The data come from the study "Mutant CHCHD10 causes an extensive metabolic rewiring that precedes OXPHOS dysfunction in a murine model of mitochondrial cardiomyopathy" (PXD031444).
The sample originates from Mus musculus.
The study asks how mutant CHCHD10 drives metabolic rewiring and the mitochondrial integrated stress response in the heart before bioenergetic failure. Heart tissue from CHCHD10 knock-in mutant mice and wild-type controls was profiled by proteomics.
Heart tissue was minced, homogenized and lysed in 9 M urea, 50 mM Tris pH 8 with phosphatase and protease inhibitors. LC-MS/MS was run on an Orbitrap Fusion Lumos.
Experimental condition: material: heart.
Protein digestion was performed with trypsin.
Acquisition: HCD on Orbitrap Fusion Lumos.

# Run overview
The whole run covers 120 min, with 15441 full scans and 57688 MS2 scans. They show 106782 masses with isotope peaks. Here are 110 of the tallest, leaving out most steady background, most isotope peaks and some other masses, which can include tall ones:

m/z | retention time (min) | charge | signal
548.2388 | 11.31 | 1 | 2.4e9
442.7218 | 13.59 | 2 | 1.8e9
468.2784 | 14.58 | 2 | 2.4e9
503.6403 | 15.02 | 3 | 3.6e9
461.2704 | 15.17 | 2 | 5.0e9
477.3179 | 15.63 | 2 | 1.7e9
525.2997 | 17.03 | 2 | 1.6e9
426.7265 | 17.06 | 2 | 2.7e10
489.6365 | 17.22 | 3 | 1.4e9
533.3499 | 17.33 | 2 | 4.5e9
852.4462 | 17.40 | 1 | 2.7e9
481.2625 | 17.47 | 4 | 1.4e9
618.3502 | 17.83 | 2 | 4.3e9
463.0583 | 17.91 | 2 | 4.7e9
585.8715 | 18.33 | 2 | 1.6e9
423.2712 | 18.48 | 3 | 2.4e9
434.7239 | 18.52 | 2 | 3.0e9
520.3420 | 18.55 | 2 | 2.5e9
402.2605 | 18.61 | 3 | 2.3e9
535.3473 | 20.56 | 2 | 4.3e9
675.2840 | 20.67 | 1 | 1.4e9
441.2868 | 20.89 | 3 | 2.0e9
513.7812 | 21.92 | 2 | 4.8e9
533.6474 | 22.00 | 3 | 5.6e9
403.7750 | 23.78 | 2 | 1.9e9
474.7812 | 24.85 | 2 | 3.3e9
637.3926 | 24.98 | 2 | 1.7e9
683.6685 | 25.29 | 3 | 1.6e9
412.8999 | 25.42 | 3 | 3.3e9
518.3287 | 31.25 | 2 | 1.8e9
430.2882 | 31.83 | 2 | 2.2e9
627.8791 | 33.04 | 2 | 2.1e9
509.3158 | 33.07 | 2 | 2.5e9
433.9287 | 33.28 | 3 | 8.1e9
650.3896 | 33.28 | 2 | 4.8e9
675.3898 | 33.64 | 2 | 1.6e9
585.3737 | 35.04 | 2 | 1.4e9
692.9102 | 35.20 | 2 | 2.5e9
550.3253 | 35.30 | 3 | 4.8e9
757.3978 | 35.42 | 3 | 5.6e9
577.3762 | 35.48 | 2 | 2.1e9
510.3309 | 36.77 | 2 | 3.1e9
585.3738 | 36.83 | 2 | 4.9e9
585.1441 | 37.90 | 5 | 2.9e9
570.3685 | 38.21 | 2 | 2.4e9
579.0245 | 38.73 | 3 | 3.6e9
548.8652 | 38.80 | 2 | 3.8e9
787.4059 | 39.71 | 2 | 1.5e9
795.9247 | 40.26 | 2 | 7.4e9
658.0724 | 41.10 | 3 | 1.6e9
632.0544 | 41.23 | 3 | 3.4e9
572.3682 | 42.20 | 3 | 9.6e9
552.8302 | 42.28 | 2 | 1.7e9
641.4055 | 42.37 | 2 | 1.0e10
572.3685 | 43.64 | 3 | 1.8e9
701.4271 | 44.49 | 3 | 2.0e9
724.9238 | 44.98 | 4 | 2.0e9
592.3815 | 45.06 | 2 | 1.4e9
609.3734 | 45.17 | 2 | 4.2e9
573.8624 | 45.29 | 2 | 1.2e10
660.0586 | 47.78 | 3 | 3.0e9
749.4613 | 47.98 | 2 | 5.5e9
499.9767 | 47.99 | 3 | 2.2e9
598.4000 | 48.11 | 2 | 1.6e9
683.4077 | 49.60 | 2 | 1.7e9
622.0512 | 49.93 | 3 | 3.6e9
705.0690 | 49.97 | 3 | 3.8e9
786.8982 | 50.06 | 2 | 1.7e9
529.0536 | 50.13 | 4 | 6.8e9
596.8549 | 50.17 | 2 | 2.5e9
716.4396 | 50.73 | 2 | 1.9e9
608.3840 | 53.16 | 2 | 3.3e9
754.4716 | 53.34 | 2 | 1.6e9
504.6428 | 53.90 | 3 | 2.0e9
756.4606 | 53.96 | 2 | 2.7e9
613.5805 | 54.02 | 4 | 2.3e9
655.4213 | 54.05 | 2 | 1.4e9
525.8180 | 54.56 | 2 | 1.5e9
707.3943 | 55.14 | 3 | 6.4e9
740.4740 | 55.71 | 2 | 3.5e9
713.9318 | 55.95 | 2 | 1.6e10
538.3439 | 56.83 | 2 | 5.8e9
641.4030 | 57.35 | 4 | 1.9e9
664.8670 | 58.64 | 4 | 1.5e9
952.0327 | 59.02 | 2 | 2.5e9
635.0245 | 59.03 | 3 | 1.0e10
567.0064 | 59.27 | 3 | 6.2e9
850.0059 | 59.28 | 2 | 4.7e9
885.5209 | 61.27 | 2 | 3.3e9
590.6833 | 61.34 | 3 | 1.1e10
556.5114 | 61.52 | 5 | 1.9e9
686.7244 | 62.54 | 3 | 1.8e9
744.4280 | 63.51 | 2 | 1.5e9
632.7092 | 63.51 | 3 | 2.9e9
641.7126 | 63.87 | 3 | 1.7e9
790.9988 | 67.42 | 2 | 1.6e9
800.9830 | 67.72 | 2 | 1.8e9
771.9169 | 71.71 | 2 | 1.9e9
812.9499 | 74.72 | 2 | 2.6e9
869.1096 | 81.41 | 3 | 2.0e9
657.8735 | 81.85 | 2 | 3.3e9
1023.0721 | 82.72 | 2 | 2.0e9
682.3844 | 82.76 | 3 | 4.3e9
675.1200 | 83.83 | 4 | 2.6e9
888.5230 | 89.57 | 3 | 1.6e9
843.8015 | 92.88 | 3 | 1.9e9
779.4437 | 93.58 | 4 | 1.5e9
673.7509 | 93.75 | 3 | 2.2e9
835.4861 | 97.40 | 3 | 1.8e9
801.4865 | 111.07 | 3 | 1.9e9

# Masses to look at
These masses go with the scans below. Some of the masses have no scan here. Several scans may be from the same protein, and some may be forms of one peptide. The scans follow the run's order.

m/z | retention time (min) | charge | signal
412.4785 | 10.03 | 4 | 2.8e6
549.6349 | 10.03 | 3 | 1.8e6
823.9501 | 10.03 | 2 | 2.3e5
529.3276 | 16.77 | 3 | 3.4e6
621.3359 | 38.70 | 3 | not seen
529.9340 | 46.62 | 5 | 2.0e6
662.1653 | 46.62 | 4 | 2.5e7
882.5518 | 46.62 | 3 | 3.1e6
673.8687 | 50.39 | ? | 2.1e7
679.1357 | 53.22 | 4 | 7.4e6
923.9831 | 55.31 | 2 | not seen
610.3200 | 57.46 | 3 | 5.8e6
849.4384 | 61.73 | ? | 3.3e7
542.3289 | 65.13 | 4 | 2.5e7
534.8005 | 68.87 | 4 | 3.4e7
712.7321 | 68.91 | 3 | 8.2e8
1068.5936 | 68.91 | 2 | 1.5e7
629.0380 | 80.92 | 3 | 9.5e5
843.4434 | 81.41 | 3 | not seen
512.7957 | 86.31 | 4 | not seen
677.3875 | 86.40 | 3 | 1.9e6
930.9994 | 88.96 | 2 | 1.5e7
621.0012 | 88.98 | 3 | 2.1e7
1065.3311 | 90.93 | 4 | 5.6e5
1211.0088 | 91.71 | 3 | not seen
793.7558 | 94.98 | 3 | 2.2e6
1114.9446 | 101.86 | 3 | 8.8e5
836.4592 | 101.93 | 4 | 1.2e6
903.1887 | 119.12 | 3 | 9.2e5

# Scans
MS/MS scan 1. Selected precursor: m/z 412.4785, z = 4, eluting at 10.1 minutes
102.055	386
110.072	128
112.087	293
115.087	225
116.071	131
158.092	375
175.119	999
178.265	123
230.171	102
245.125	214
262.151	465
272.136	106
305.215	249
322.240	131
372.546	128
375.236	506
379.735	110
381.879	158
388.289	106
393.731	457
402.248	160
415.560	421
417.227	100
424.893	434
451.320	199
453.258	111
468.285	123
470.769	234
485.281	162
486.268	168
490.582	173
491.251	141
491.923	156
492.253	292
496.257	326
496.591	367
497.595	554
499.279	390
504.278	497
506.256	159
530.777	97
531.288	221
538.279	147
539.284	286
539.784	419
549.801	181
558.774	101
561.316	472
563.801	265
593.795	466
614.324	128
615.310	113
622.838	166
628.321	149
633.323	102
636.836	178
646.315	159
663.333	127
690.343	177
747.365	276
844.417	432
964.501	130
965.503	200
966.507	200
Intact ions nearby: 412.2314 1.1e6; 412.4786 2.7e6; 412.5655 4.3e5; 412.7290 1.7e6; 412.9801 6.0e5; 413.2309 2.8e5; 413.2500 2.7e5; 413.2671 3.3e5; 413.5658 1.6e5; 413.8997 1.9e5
Peak identities: 175.119 y1; 375.236 y3; 504.278 y4; 593.795 y11++; 262.151 y2; 393.731 b4-NH3++; 424.893 b9+++; 844.417 y8; 499.279 b7-NH3++; 102.055 imm E; 158.092 y1-NH3; 112.087 imm R-NH3; 492.253 y9-NH3++; 747.365 y7; 563.801 b8-NH3++; 305.215 cleaved tag; 470.769 b6-NH3++; 245.125 y2-NH3; 636.836 b9++; 690.343 y6; 486.268 y4-H2O; 402.248 b4++; 381.879 b8+++; 628.321 b9-NH3++; 615.310 y5-H2O; 633.323 y5
Suggested sequence: [TMTpro]-RGERPGGEELSR, 99%
Source protein: rRNA methyltransferase 1, mitochondrial (Mrm1, Q99J25)

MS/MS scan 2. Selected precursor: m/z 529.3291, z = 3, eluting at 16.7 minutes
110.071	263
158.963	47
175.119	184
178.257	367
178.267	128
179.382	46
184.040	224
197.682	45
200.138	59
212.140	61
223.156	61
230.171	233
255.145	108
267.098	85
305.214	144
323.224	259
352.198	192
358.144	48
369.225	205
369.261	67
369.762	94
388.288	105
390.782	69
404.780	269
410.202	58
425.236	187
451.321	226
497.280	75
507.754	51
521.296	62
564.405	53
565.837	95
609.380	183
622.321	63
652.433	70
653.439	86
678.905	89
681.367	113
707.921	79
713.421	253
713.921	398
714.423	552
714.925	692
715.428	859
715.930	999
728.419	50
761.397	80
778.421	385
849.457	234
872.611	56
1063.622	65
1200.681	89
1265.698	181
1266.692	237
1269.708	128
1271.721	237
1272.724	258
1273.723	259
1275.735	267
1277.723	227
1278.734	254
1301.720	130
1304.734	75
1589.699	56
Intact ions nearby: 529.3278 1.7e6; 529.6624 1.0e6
Peak identities: 778.421 y7; 404.780 b2++; 849.457 y8; 369.225 y3; 352.198 y3-NH3; 425.236 y8++; 175.119 y1; 609.380 b6++; 305.214 cleaved tag; 681.367 y6; 255.145 y2-NH3; 761.397 y7-NH3; 497.280 y4; 369.261 b1++
Suggested sequence: [TMTpro]-K[TMTpro]APPSQPPR, 99%
Source protein: Contactin-1 (Cntn1, P12960)

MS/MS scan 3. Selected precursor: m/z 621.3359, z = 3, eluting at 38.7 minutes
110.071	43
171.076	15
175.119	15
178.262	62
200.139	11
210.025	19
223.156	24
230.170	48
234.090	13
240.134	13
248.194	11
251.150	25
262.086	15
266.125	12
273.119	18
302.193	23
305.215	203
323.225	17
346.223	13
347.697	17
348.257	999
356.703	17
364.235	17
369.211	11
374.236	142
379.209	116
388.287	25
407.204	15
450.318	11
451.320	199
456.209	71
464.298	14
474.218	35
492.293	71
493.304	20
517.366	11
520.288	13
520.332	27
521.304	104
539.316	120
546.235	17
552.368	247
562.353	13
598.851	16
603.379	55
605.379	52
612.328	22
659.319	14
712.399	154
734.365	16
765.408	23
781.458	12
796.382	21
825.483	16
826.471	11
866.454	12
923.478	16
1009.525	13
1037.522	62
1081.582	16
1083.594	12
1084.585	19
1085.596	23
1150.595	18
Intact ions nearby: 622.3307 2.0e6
Peak identities: 552.368 y2; 305.215 cleaved tag; 451.320 y1; 712.399 y3; 379.209 b3; 492.293 b4; 1037.522 b9; 605.379 b5; 110.071 imm H; 765.408 b6; 1150.595 b10; 273.119 TGN internal; 356.703 y3++; 347.697 y3-H2O++; 364.235 HIL internal; 923.478 b8; 825.483 y4; 464.298 a4; 1009.525 a9; 866.454 b7
Suggested sequence: IQHILC[Carbamidomethyl]TGNLC[Carbamidomethyl]TK[TMTpro], 99%
Source protein: Vacuolar protein sorting-associated protein 29 (Vps29, Q9QZ88)

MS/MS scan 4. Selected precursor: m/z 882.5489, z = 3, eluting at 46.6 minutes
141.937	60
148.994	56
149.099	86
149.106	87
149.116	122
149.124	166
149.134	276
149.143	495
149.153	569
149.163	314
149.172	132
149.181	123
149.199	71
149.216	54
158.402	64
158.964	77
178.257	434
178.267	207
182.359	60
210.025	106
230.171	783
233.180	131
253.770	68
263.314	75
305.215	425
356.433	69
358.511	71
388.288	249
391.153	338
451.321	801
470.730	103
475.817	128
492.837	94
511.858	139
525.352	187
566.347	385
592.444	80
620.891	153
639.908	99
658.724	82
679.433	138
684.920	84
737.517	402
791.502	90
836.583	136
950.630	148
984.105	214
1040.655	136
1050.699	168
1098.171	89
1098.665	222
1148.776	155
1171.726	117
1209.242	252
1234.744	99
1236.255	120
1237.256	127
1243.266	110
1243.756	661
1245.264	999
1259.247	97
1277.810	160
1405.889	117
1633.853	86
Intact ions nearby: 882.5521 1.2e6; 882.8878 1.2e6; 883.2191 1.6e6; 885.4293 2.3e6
Peak identities: 451.321 y1; 305.215 cleaved tag; 737.517 b1; 566.347 y2; 1098.665 b11++ isotope; 984.105 b9++; 525.352 b4++; 1277.810 b6; 1148.776 b5; 620.891 y5++; 950.630 b3; 679.433 y3; 836.583 b2; 1040.655 b10++; 475.817 b3++; 1098.171 b11++; 684.920 y6++
Suggested sequence: [TMTpro]-K[TMTpro]VNVVEQEK[TMTpro]IDK[TMTpro], 99%
Source protein: Alpha-enolase (Eno1, P17182)

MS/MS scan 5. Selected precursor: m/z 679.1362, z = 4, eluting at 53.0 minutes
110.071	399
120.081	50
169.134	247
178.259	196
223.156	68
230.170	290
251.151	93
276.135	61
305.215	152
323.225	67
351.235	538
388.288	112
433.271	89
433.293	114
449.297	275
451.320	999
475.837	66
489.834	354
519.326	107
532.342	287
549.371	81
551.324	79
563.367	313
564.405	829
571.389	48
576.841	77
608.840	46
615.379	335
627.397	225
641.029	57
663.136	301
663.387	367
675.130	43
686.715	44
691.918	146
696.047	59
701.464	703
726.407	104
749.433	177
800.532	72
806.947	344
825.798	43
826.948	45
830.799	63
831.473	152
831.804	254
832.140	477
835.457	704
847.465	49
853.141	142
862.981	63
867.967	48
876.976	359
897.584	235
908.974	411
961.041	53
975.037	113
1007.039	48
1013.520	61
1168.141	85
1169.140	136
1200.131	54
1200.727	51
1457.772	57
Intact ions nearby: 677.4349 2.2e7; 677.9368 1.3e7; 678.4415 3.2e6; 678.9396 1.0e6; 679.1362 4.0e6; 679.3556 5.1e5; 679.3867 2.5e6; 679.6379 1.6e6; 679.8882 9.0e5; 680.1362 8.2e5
Peak identities: 451.320 y1; 564.405 y2; 835.457 b9++; 701.464 y3; 351.235 y3++; 908.974 b10++; 110.071 imm H; 663.387 precursor-CH4SO++++ isotope; 489.834 b3++; 806.947 b8++; 563.367 b4++; 663.136 precursor-CH4SO++++; 449.297 y5++; 897.584 y5; 627.397 b5++; 749.433 b7++; 305.215 cleaved tag; 691.918 b6++; 433.293 b2++; 519.326 y7-CH4SO++; 251.151 HL internal; 433.271 b1; 551.324 y7++; 576.841 y8-CH4SO++; 800.532 y4; 223.156 HL-CO internal; 276.135 FQ internal; 120.081 imm F; 1007.039 b12++; 608.840 y8++; 826.948 b9-NH3++
Suggested sequence: [TMTpro]-QK[TMTpro]LFQEDN[Deamidated]GM[Oxidation]PVHLK[TMTpro], 99%
Source protein: Cytochrome c oxidase subunit 7A2, mitochondrial (Cox7a2, P48771)

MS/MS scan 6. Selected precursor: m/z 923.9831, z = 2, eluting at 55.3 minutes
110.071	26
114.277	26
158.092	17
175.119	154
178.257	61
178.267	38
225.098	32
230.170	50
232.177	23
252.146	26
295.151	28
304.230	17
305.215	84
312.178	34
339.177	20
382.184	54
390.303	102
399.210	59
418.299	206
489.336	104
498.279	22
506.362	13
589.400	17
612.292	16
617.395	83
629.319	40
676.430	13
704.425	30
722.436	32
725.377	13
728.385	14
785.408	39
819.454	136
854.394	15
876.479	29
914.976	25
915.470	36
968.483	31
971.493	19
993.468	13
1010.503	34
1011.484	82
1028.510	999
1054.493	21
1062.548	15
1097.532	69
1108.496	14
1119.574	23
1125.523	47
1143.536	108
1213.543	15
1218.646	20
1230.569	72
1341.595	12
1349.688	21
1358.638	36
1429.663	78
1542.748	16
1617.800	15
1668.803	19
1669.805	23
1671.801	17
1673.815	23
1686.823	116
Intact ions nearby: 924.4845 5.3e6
Peak identities: 1028.510 y9; 418.299 b1; 175.119 y1; 819.454 b5; 1143.536 y10; 489.336 b2; 390.303 a1; 305.215 cleaved tag; 617.395 b3; 1011.484 y9-NH3; 1429.663 y13; 1230.569 y11; 399.210 y3; 382.184 y3-NH3; 1125.523 y10-H2O; 629.319 y5; 785.408 y7; 915.470 precursor-NH3++; 1358.638 y12; 312.178 y2; 1010.503 y9-H2O; 225.098 SH internal; 704.425 b4; 876.479 b6; 295.151 y2-NH3; 110.071 imm H; 914.976 precursor-H2O++; 1119.574 b8; 498.279 y4; 1349.688 b10; 1218.646 b9; 971.493 y8; 589.400 a3; 158.092 y1-NH3; 612.292 y5-NH3; 1062.548 b7; 1213.543 y11-NH3; 728.385 y6; 676.430 a4; 1341.595 y12-NH3
Suggested sequence: [TMTpro]-LAQSN[Deamidated]GWGVMVSHR, 99%
Source protein: Alpha-enolase (Eno1, P17182) (or a close relative)

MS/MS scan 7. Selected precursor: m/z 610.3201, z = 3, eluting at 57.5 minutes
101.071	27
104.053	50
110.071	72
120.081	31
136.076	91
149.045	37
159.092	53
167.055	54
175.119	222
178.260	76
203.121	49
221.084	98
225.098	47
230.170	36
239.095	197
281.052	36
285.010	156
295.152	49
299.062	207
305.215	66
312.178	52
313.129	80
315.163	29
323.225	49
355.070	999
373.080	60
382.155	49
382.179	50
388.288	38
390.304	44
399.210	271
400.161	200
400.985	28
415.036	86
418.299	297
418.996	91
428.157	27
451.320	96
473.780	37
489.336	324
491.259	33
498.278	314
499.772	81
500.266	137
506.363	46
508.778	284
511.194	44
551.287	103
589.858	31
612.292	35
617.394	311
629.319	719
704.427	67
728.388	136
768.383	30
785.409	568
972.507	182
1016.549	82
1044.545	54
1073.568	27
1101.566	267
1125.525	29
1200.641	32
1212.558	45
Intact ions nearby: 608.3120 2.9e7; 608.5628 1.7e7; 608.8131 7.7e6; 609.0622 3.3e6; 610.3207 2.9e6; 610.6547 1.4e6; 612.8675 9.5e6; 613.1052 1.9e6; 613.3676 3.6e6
Relative to scan 6, the neutral mass is about 18.01 Da lighter. The peaks in common include scan 6's b4, y1, y2, y3, y4, y5, y6 and y7. Moved by the same mass: that scan's b7 to 1044.545, b8 to 1101.566, b9 to 1200.641, y10 to 1125.525, y11 to 1212.558.
Peak identities: 629.319 y5; 785.409 y7; 489.336 b2; 498.278 y4; 617.394 b3; 418.299 b1; 399.210 y3; 1101.566 b8; 175.119 y1; 728.388 y6; 1016.549 a7; 110.071 imm H; 704.427 b4; 305.215 cleaved tag; 1044.545 b7; 159.092 imm W; 312.178 y2; 104.053 imm M; 382.179 y3-NH3; 295.152 y2-NH3; 225.098 SH internal; 1212.558 y11; 390.304 a1; 612.292 y5-NH3; 1200.641 b9; 768.383 y7-NH3; 315.163 y5++; 1125.525 y10; 1073.568 a8; 428.157 SN[Ammonia-loss]GW internal; 101.071 imm Q
Suggested sequence: [TMTpro]-LAQSN[Ammonia-loss]GWGVMVSHR, 70%; else something else, 30%
Source protein: Alpha-enolase (Eno1, P17182) (or a close relative), if the peptide is right

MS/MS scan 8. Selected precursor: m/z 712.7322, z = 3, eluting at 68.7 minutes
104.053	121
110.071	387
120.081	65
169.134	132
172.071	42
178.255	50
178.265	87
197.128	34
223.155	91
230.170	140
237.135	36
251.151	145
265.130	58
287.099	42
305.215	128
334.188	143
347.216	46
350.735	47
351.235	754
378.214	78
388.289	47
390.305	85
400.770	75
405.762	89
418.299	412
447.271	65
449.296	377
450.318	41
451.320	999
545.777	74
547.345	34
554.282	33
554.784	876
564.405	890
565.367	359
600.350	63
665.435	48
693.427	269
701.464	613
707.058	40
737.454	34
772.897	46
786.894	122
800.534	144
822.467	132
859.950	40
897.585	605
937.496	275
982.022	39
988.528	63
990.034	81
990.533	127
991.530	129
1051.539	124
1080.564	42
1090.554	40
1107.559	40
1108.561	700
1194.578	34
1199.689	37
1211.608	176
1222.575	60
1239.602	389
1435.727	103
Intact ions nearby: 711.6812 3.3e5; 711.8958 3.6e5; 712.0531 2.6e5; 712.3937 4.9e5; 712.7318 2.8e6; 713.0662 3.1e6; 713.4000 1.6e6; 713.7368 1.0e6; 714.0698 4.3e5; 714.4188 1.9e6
Compared with scan 5, the neutral mass is about 577.34 Da lighter. Recurring here: scan 5's y1, y2, y3, y3++, y4, y5 and y5++.
Peak identities: 451.320 y1; 564.405 y2; 351.235 y3++; 1108.561 b7; 701.464 y3; 897.585 y5; 418.299 b1; 1239.602 b8; 110.071 imm H; 449.296 y5++; 565.367 b2; 937.496 b5; 693.427 b3; 1211.608 a8; 251.151 HL internal; 800.534 y4; 334.188 PVH internal; 822.467 b4; 169.134 PV-CO internal; 305.215 cleaved tag; 1051.539 b6; 786.894 b11++; 104.053 imm M; 1435.727 b10; 223.155 HL-CO internal; 390.305 a1; 400.770 y4++; 447.271 PVHL internal; 120.081 imm F; 600.350 y8++; 1222.575 b8-NH3; 665.435 a3; 172.071 NG internal; 287.099 DNG internal; 1080.564 a7; 707.058 precursor-NH3+++; 1090.554 b7-H2O; 859.950 y12++; 1199.689 y8; 237.135 VH internal; 197.128 PV internal
Suggested sequence: [TMTpro]-LFQEDNGMPVHLK[TMTpro], 99%
Source protein: Cytochrome c oxidase subunit 7A2, mitochondrial (Cox7a2, P48771)

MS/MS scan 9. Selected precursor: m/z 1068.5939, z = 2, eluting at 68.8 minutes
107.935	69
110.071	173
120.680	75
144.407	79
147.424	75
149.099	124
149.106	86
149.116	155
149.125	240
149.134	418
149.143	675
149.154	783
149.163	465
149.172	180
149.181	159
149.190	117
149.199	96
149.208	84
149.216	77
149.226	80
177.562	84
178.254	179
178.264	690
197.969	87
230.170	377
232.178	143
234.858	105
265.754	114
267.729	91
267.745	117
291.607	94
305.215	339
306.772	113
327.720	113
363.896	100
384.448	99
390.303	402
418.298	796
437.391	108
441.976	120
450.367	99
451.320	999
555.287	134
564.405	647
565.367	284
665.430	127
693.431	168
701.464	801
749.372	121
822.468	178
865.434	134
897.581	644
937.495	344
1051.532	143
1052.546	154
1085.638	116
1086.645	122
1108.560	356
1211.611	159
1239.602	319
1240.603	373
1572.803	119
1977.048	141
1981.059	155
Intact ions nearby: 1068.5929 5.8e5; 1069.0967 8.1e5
Same neutral mass as scan 8, in a different charge state and at about the same time. Shared peaks include scan 8's b5, b6, b7, b8, y1, y2, y3 and y5.
Peak identities: 451.320 y1; 701.464 y3; 418.298 b1; 564.405 y2; 897.581 y5; 390.303 a1; 1240.603 b8 isotope; 1108.560 b7; 937.495 b5; 305.215 cleaved tag; 1239.602 b8; 565.367 b2; 822.468 b4; 110.071 imm H; 693.431 b3; 1211.611 a8; 1051.532 b6; 665.430 a3; 1086.645 y7 isotope; 1085.638 y7
Suggested sequence: [TMTpro]-LFQEDNGMPVHLK[TMTpro], 99%
Source protein: Cytochrome c oxidase subunit 7A2, mitochondrial (Cox7a2, P48771)

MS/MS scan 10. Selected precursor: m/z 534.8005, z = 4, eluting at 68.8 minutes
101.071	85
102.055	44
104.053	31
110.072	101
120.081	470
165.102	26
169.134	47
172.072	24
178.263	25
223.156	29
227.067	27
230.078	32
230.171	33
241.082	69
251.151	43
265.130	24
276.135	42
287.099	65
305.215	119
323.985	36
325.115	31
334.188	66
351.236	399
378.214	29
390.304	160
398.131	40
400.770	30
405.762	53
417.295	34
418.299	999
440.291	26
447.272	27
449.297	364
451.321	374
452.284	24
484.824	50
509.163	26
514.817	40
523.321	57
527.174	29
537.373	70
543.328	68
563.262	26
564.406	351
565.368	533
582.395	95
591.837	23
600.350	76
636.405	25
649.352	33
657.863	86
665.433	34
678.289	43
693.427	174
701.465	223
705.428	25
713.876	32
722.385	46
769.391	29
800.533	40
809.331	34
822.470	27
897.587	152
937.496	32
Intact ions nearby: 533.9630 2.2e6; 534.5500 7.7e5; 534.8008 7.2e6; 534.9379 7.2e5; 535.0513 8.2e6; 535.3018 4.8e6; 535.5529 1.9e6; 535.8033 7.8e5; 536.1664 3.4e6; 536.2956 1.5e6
Same neutral mass as scan 9, at another charge and at about the same time. The peaks in common include scan 9's b2, b3, b4, b5, y1, y2, y3 and y5.
Peak identities: 418.299 b1; 565.368 b2; 120.081 imm F; 351.236 y3++; 451.321 y1; 449.297 y5++; 564.406 y2; 701.465 y3; 693.427 b3; 390.304 a1; 897.587 y5; 305.215 cleaved tag; 110.072 imm H; 657.863 y9++; 101.071 imm Q; 600.350 y8++; 537.373 a2; 543.328 y7++; 334.188 PVH internal; 287.099 DNG internal; 722.385 y10++; 102.055 imm E; 251.151 HL internal; 276.135 FQ internal; 514.817 y6++; 800.533 y4; 665.433 a3; 649.352 y9-NH3++; 230.078 DN internal; 937.496 b5; 713.876 y10-NH3++; 104.053 imm M; 400.770 y4++; 223.156 HL-CO internal; 822.470 b4; 447.272 PVHL internal; 172.072 NG internal; 591.837 y8-NH3++
Suggested sequence: [TMTpro]-LFQEDNGMPVHLK[TMTpro], 99%
Source protein: Cytochrome c oxidase subunit 7A2, mitochondrial (Cox7a2, P48771)

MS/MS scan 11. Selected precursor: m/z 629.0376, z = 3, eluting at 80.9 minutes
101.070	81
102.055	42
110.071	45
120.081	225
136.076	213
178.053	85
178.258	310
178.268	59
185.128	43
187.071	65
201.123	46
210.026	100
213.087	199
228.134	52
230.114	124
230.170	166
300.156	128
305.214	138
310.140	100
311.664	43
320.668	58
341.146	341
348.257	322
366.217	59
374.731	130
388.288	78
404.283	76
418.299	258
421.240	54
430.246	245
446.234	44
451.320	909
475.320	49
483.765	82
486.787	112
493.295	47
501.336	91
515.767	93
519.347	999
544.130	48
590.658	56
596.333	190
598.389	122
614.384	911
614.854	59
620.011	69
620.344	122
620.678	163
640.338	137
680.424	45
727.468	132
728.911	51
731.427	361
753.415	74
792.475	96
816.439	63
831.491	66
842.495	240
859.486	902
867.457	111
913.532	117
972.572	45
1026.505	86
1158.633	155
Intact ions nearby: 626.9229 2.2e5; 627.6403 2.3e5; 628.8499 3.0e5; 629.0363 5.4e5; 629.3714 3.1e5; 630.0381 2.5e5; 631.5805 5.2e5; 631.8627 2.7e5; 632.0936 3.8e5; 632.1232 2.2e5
Peak identities: 519.347 b2; 614.384 y2; 451.320 y1; 859.486 b5; 731.427 b4; 341.146 PDQ internal; 418.299 b1; 842.495 y4; 136.076 imm Y; 213.087 PD internal; 1158.633 b8; 305.214 cleaved tag; 727.468 y3; 300.156 LAD internal; 598.389 b3-H2O; 913.532 y5; 501.336 b2-H2O; 101.070 imm Q; 831.491 a5; 187.071 AD internal; 972.572 b6; 185.128 LA internal
Suggested sequence: [TMTpro]-ITPDQLADLYK[TMTpro], 99%
Source protein: Alpha-enolase (Eno1, P17182)

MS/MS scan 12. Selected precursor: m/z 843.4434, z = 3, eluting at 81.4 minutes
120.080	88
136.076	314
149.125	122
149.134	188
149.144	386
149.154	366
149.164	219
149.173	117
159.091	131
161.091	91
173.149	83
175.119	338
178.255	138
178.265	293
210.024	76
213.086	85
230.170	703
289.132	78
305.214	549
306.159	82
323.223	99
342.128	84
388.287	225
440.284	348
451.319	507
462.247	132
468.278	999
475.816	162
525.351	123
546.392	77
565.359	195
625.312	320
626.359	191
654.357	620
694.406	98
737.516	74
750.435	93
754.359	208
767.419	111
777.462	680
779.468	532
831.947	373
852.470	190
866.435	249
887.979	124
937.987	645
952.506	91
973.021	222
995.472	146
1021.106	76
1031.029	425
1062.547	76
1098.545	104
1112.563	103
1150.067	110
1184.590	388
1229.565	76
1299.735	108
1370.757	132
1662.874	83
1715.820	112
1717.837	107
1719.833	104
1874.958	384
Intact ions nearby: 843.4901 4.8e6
Peak identities: 468.278 b1; 937.987 y13++; 654.357 b2; 305.214 cleaved tag; 1031.029 y14++; 1874.958 y13; 831.947 y11++; 440.284 a1; 175.119 y1; 625.312 y5; 136.076 imm Y; 866.435 b4; 754.359 y6; 626.359 a2; 995.472 b5; 1370.757 y9; 462.247 y4; 159.091 imm W; 887.979 b9++; 767.419 y10++; 1299.735 y8; 952.506 b10++; 213.086 PD internal; 342.128 PDE internal; 1662.874 y11; 306.159 y2; 289.132 y2-NH3; 546.392 LK[TMTpro] internal; 1229.565 b7; 1062.547 b12++
Suggested sequence: [TMTpro]-YWPDEYALK[TMTpro]EYGVMR, 99%
Source protein: Tyrosine-protein phosphatase non-receptor type 11 (Ptpn11, P35235)

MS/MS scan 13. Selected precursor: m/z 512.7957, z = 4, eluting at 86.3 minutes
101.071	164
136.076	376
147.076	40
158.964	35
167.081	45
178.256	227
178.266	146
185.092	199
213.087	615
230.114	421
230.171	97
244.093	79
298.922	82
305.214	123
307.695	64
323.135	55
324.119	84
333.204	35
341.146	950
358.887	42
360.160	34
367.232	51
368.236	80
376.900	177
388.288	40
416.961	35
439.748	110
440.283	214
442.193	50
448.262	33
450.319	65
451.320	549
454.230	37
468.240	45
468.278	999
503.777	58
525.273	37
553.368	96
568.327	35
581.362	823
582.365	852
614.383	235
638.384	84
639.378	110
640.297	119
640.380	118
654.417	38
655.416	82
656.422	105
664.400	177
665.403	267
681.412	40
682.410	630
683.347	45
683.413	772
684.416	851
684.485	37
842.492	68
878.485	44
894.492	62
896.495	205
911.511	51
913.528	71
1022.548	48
Against scan 11, the neutral mass is about 163.06 Da heavier. Shared peaks include that scan's y1, y2, y4 and y5. Moved by the same mass: that scan's b1 to 581.362 (b2 here), b2 to 682.410 (b3 here), b4 to 894.492 (b5 here), b5 to 1022.548 (b6 here).
Peak identities: 468.278 b1; 341.146 PDQ internal; 581.362 b2; 682.410 b3; 451.320 y1; 136.076 imm Y; 614.383 y2; 440.283 a1; 664.400 b3-H2O; 101.071 imm Q; 305.214 cleaved tag; 640.297 PDQLAD internal; 553.368 a2; 913.528 y5; 842.492 y4; 307.695 y2++; 894.492 b5; 442.193 TPDQ internal; 1022.548 b6; 654.417 a3; 454.230 PDQL internal; 448.262 y5-H2O++
Suggested sequence: [TMTpro]-YITPDQLADLYK[TMTpro], 99%
Source protein: Alpha-enolase (Eno1, P17182)

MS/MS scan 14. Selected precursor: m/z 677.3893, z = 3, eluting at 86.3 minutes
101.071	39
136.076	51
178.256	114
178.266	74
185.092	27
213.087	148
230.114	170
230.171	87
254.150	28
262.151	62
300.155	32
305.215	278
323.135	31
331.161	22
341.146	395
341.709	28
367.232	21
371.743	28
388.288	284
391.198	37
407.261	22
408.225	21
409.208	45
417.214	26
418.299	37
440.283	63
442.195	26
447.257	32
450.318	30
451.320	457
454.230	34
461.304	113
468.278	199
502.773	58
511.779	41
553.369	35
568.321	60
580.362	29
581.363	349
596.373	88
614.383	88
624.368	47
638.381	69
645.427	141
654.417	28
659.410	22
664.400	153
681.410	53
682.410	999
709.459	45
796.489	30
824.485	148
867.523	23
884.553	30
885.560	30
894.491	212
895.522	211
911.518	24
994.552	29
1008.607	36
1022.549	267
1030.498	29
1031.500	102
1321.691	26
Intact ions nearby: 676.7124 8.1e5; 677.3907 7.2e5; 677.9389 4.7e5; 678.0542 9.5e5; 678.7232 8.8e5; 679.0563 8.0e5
Peak identities: none
Suggested sequence: unassigned

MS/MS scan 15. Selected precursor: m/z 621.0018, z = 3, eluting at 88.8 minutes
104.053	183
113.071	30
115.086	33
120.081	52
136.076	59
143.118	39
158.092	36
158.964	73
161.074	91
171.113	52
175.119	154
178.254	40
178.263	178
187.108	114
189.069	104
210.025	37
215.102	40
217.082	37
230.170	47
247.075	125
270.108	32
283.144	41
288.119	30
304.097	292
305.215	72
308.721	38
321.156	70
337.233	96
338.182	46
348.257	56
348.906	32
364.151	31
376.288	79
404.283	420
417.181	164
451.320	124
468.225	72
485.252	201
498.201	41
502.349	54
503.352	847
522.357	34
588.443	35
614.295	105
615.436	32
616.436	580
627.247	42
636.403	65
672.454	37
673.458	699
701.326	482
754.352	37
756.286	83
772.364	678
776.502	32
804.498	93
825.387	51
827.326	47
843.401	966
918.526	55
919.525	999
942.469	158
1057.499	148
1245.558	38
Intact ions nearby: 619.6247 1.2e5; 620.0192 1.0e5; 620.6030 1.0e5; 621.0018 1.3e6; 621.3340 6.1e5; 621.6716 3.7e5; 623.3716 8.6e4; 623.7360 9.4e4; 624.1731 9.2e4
Peak identities: 919.525 b6; 843.401 y7; 503.352 b2; 673.458 b4; 772.364 y6; 616.436 b3; 701.326 y5; 404.283 b1; 304.097 GMD internal; 485.252 y3; 104.053 imm M; 417.181 IGMD internal; 942.469 y8; 175.119 y1; 1057.499 y9; 247.075 MD internal; 187.108 DV-CO internal; 614.295 y4; 189.069 GM internal; 804.498 b5; 161.074 GM-CO internal; 376.288 a1; 468.225 y3-NH3; 305.215 cleaved tag; 321.156 y2-NH3; 136.076 imm Y; 171.113 IG internal; 120.081 imm F; 825.387 y7-H2O; 338.182 y2; 215.102 DV internal; 143.118 IG-CO internal; 1245.558 y11; 754.352 y6-H2O; 217.082 SE internal; 158.092 y1-NH3; 588.443 a3; 270.108 ASE-H2O internal; 776.502 a5; 364.151 SEF internal; 288.119 ASE internal
Suggested sequence: [TMTpro]-VVIGMDVAASEFYR, 99%
Source protein: Alpha-enolase (Eno1, P17182) (or a close relative)

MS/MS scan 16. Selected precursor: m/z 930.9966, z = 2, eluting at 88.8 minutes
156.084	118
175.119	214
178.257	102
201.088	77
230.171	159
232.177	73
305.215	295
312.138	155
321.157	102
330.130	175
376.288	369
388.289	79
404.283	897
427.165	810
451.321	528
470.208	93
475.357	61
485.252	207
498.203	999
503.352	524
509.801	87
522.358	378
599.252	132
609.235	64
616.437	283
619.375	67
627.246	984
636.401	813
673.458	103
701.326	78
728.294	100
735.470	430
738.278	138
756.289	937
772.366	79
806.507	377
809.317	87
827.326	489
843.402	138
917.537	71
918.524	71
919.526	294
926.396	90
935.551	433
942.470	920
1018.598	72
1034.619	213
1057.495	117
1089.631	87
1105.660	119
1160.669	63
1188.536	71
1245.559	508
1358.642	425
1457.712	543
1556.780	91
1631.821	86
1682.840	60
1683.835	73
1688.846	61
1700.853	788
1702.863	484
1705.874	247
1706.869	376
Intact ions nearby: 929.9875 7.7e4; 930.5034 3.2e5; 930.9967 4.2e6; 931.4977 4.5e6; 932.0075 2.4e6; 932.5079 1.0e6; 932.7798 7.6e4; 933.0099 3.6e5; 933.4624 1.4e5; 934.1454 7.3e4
The same neutral mass as scan 15, at another charge and at about the same time. The peaks in common include that scan's y1, y3, y5, y6, y7, y8, y9 and y11.
Peak identities: 942.470 y8; 404.283 b1; 1457.712 y13; 503.352 b2; 1245.559 y11; 1358.642 y12; 376.288 a1; 305.215 cleaved tag; 919.526 b6; 616.437 b3; 175.119 y1; 485.252 y3; 843.402 y7; 1057.495 y9; 673.458 b4; 321.157 y2-NH3; 1089.631 b8; 772.366 y6; 701.326 y5; 1018.598 b7; 1188.536 y10; 1160.669 b9; 475.357 a2
Suggested sequence: [TMTpro]-VVIGMDVAASEFYR, 99%
Source protein: Alpha-enolase (Eno1, P17182) (or a close relative)

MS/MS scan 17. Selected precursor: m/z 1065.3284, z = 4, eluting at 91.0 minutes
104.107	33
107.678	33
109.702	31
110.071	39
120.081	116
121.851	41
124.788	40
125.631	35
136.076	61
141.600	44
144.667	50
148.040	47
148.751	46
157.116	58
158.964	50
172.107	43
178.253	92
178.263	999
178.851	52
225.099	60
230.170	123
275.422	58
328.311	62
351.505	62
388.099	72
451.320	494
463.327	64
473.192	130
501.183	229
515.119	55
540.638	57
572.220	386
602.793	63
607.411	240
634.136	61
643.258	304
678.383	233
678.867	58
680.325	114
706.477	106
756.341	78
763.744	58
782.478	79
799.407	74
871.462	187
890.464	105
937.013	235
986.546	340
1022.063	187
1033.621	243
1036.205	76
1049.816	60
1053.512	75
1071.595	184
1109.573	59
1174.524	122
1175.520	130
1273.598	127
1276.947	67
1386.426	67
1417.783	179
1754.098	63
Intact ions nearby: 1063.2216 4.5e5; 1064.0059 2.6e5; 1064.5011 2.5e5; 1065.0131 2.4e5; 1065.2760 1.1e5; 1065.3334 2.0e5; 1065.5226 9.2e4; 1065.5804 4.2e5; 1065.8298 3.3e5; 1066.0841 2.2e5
Peak identities: 451.320 y1; 986.546 b13++; 1033.621 y7; 607.411 y3; 937.013 b12++; 678.383 b7++; 1022.063 b14++; 871.462 b11-H2O++; 1071.595 b15++; 1417.783 y11; 120.081 imm F; 706.477 y4; 136.076 imm Y
Suggested sequence: [TMTpro]-AFNNK[TMTpro]GDGPYSLVAVINSAQDAPSEAPTEVGVK[TMTpro], 90%
Source protein: Contactin-1 (Cntn1, P12960)

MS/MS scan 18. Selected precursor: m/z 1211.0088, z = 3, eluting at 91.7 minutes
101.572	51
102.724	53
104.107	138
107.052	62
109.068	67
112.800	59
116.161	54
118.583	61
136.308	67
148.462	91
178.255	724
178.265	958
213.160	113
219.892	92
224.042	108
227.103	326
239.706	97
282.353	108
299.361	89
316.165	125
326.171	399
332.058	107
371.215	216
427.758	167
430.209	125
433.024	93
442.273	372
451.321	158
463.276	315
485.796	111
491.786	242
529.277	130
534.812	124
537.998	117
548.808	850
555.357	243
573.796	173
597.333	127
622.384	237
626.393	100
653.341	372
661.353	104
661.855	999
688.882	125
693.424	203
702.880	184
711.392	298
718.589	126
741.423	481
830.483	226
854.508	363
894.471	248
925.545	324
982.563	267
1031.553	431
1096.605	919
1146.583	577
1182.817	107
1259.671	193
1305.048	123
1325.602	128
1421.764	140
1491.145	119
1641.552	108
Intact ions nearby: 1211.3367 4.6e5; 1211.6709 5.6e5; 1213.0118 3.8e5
Peak identities: 661.855 b10++; 1096.605 b8; 548.808 b8++; 1146.583 y9; 741.423 b4; 1031.553 y8; 326.171 PEV internal; 442.273 b1; 653.341 b10-NH3++; 854.508 b5; 227.103 PE internal; 925.545 b6; 463.276 b6++; 711.392 b11++; 982.563 b7; 894.471 y15++; 555.357 b2; 491.786 b7++; 622.384 y3; 830.483 y5; 371.215 b4++; 693.424 y4; 1259.671 y10; 702.880 b11-NH3++; 573.796 y9++; 427.758 b5++; 451.321 y1; 1421.764 b11; 529.277 PAFNV internal; 597.333 b9++; 430.209 PAFN internal; 316.165 PAF internal; 213.160 VI internal; 626.393 b3
Suggested sequence: [TMTpro]-HIADLAGNPEVILPVPAFNVIN[Deamidated]GGSHAGNK[TMTpro], 99%
Source protein: Alpha-enolase (Eno1, P17182)

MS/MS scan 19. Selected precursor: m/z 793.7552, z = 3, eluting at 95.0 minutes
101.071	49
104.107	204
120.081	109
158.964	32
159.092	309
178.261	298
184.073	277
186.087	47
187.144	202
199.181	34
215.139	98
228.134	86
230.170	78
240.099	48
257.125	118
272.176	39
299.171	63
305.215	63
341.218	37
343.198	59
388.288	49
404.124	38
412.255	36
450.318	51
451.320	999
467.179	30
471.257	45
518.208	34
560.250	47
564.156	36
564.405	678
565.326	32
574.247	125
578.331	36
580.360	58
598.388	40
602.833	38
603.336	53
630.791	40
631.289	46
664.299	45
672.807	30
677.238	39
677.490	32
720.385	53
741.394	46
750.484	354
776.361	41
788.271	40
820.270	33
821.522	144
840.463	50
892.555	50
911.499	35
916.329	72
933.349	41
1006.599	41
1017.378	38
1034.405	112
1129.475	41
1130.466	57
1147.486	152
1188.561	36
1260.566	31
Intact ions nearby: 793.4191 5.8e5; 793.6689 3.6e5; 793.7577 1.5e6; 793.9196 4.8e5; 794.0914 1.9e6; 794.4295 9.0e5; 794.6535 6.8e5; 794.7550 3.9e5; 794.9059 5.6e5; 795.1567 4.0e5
Peak identities: 451.320 y1; 564.405 y2; 750.484 y3; 159.092 imm W; 187.144 a2; 1147.486 b9; 821.522 y4; 257.125 QQ internal; 1034.405 b8; 215.139 b2; 228.134 NI internal; 299.171 LNA internal; 305.215 cleaved tag; 343.198 b3; 1130.466 b9-NH3; 892.555 y5; 101.071 imm Q; 186.087 NA internal; 631.289 b5; 471.257 b4; 1129.475 b9-H2O; 1006.599 y6; 404.124 C[Carbamidomethyl]EN internal; 1017.378 b8-NH3; 341.218 NIL internal; 564.156 C[Carbamidomethyl]C[Carbamidomethyl]EN internal; 412.255 LLNA internal; 1260.566 b10
Suggested sequence: TIQQC[Carbamidomethyl]C[Carbamidomethyl]ENILLNAAWLK[TMTpro], 99%
Source protein: Puromycin-sensitive aminopeptidase (Npepps, Q11011)

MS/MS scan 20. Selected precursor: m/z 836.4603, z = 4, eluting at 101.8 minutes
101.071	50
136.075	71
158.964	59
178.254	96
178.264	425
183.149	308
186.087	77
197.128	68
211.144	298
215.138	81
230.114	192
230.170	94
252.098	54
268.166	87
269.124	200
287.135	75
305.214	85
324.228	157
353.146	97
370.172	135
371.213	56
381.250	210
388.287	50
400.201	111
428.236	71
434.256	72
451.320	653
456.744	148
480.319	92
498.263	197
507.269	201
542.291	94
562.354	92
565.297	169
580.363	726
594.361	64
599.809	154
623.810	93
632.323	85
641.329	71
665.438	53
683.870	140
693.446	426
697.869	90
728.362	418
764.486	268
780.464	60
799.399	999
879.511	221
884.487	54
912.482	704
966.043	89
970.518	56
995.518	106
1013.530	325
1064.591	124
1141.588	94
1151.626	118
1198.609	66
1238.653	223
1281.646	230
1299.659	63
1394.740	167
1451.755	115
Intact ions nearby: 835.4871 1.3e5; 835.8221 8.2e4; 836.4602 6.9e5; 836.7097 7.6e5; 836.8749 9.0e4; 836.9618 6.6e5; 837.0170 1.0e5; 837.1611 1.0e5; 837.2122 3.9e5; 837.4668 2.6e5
Peak identities: 799.399 b4; 580.363 y2; 912.482 b5; 451.320 y1; 693.446 y3; 728.362 b3; 1013.530 b6; 183.149 IP-CO internal; 211.144 IP internal; 764.486 y4; 1281.646 b9-H2O; 1238.653 y9; 879.511 y5; 381.250 PIIG internal; 269.124 TQG-H2O internal; 230.114 TQ internal; 565.297 b2; 1394.740 y11; 324.228 IPI internal; 1064.591 y7; 1151.626 y8; 1451.755 y12; 995.518 b6-H2O; 1141.588 b7; 480.319 PIIGV internal; 562.354 y2-H2O; 697.869 y11++; 966.043 y17++; 305.214 cleaved tag; 215.138 LT internal; 186.087 QG internal; 287.135 TQG internal; 434.256 b1; 136.075 imm Y; 197.128 LT-H2O internal; 1198.609 b8; 1299.659 b9; 884.487 a5; 101.071 imm Q
Suggested sequence: [TMTpro]-EMYALTQGTIPIIGVGGVSSGQDALEK[TMTpro], 99%
Source protein: Dihydroorotate dehydrogenase (quinone), mitochondrial (Dhodh, O35435)

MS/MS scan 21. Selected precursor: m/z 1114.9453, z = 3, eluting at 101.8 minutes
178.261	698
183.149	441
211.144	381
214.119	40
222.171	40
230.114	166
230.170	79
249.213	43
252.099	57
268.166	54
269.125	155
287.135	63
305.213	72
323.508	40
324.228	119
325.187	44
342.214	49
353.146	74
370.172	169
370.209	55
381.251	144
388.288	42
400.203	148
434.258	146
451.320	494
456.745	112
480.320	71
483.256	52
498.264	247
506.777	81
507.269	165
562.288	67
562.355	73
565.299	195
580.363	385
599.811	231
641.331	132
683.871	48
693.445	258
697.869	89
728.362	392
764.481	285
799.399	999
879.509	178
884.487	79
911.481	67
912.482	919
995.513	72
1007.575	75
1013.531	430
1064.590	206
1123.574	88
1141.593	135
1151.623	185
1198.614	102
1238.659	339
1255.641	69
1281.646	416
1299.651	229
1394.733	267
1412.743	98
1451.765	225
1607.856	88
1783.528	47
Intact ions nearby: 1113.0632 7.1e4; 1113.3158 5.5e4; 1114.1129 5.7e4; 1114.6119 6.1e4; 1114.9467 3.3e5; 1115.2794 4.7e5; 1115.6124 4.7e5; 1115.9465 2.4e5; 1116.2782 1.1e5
The same neutral mass as scan 20, at another charge and at about the same time. Shared peaks include scan 20's y3, y4, y5, y7, y8, y9, y11 and y12.
Peak identities: 799.399 b4; 912.482 b5; 451.320 y1; 183.149 IP-CO internal; 1013.531 b6; 1281.646 b9-H2O; 728.362 b3; 580.363 y2; 211.144 IP internal; 1238.659 y9; 764.481 y4; 1394.733 y11; 693.445 y3; 1299.651 b9; 1451.765 y12; 1064.590 y7; 565.299 b2; 1151.623 y8; 879.509 y5; 230.114 TQ internal; 269.125 TQG-H2O internal; 434.258 b1; 381.251 PIIG internal; 1141.593 b7; 324.228 IPI internal; 1198.614 b8; 1412.743 b10; 1607.856 y14; 1123.574 b7-H2O; 884.487 a5; 1007.575 y6; 562.355 y2-H2O; 305.213 cleaved tag; 995.513 b6-H2O; 480.320 PIIGV internal; 287.135 TQG internal; 214.119 GVG internal
Suggested sequence: [TMTpro]-EMYALTQGTIPIIGVGGVSSGQDALEK[TMTpro], 99%
Source protein: Dihydroorotate dehydrogenase (quinone), mitochondrial (Dhodh, O35435)

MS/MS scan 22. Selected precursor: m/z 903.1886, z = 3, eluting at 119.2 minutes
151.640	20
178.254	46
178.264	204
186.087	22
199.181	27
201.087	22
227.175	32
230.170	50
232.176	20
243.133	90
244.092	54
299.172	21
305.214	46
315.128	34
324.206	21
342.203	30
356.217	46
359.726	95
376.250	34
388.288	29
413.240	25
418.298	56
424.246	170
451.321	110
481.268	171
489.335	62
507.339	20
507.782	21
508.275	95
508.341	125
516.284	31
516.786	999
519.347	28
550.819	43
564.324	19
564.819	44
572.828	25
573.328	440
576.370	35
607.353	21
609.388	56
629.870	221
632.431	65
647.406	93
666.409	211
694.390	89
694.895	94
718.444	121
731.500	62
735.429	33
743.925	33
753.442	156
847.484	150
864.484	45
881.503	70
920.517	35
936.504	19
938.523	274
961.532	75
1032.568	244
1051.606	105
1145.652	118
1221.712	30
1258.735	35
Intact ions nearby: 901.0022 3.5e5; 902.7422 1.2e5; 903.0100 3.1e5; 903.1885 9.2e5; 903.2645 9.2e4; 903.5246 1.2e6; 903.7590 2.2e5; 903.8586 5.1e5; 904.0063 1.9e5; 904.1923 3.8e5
Peak identities: 938.523 y7; 1032.568 b8; 666.409 y4; 753.442 y5; 847.484 b6; 508.341 y2; 718.444 b5; 1145.652 b9; 451.321 y1; 1051.606 y8; 647.406 b4; 961.532 b7; 881.503 y6; 489.335 b2; 609.388 y3; 356.217 ILE internal; 305.214 cleaved tag; 864.484 y6-NH3; 576.370 b3; 920.517 y7-H2O; 1258.735 b10; 315.128 AEN internal; 376.250 b1; 735.429 y5-H2O; 342.203 LEV internal; 1221.712 y10; 413.240 LEVA internal; 299.172 NAI internal
Suggested sequence: [TMTpro]-AISAAENAILEVAVIGQSGTGK[TMTpro], 99%
Source protein: Interferon gamma inducible protein 47 (Ifi47, Q99M59)

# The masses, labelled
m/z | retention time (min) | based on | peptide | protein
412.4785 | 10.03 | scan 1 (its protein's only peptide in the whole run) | [TMTpro]-RGERPGGEELSR | Mrm1 (rests on one peptide)
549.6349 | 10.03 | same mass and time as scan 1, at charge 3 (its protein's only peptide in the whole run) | [TMTpro]-RGERPGGEELSR | Mrm1 (rests on one peptide)
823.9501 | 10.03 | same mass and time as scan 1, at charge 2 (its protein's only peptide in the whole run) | [TMTpro]-RGERPGGEELSR | Mrm1 (rests on one peptide)
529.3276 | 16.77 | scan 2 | [TMTpro]-K[TMTpro]APPSQPPR | Cntn1
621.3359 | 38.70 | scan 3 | IQHILC[Carbamidomethyl]TGNLC[Carbamidomethyl]TK[TMTpro] | Vps29
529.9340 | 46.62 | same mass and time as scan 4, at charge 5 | [TMTpro]-K[TMTpro]VNVVEQEK[TMTpro]IDK[TMTpro] | Eno1
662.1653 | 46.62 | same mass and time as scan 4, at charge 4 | [TMTpro]-K[TMTpro]VNVVEQEK[TMTpro]IDK[TMTpro] | Eno1
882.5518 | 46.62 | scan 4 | [TMTpro]-K[TMTpro]VNVVEQEK[TMTpro]IDK[TMTpro] | Eno1
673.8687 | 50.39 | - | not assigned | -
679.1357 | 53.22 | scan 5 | [TMTpro]-QK[TMTpro]LFQEDN[Deamidated]GM[Oxidation]PVHLK[TMTpro] | Cox7a2
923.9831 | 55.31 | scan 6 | [TMTpro]-LAQSN[Deamidated]GWGVMVSHR | Eno1 (or a close relative)
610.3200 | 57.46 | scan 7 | [TMTpro]-LAQSN[Ammonia-loss]GWGVMVSHR (uncertain) | Eno1 (or a close relative), if the peptide is right
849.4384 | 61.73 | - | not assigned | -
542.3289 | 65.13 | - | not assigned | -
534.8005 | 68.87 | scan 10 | [TMTpro]-LFQEDNGMPVHLK[TMTpro] | Cox7a2
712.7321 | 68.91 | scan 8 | [TMTpro]-LFQEDNGMPVHLK[TMTpro] | Cox7a2
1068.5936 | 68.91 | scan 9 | [TMTpro]-LFQEDNGMPVHLK[TMTpro] | Cox7a2
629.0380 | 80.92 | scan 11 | [TMTpro]-ITPDQLADLYK[TMTpro] | Eno1
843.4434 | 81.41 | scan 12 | [TMTpro]-YWPDEYALK[TMTpro]EYGVMR | Ptpn11
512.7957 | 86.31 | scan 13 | [TMTpro]-YITPDQLADLYK[TMTpro] | Eno1
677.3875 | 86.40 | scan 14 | not assigned | -
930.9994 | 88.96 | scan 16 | [TMTpro]-VVIGMDVAASEFYR | Eno1 (or a close relative)
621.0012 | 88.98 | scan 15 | [TMTpro]-VVIGMDVAASEFYR | Eno1 (or a close relative)
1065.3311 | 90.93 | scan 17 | [TMTpro]-AFNNK[TMTpro]GDGPYSLVAVINSAQDAPSEAPTEVGVK[TMTpro] | Cntn1
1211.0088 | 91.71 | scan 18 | [TMTpro]-HIADLAGNPEVILPVPAFNVIN[Deamidated]GGSHAGNK[TMTpro] | Eno1
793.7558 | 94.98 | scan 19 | TIQQC[Carbamidomethyl]C[Carbamidomethyl]ENILLNAAWLK[TMTpro] | Npepps
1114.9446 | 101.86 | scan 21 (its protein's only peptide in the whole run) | [TMTpro]-EMYALTQGTIPIIGVGGVSSGQDALEK[TMTpro] | Dhodh (rests on one peptide)
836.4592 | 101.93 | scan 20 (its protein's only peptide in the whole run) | [TMTpro]-EMYALTQGTIPIIGVGGVSSGQDALEK[TMTpro] | Dhodh (rests on one peptide)
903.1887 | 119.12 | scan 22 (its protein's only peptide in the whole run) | [TMTpro]-AISAAENAILEVAVIGQSGTGK[TMTpro] | Ifi47 (rests on one peptide)

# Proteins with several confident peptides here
- Scans 2 and 17: 2 peptides of Contactin-1 (Cntn1, P12960). These scans cover residues 788-820 and 904-912 of its 1020 residues.
- Scans 4, 6, 11, 13, 15, 16 and 18: 6 peptides of Alpha-enolase (Eno1, P17182). These scans cover residues 81-92, 133-162, 240-253, 270-281 and 359-372 of its 434 residues. 2 of the peptides could also come from a close relative. Scan 7 may belong here too.
- Scans 5, 8, 9 and 10: 2 peptides of Cytochrome c oxidase subunit 7A2, mitochondrial (Cox7a2, P48771). These scans cover residues 32-46 of its 83 residues.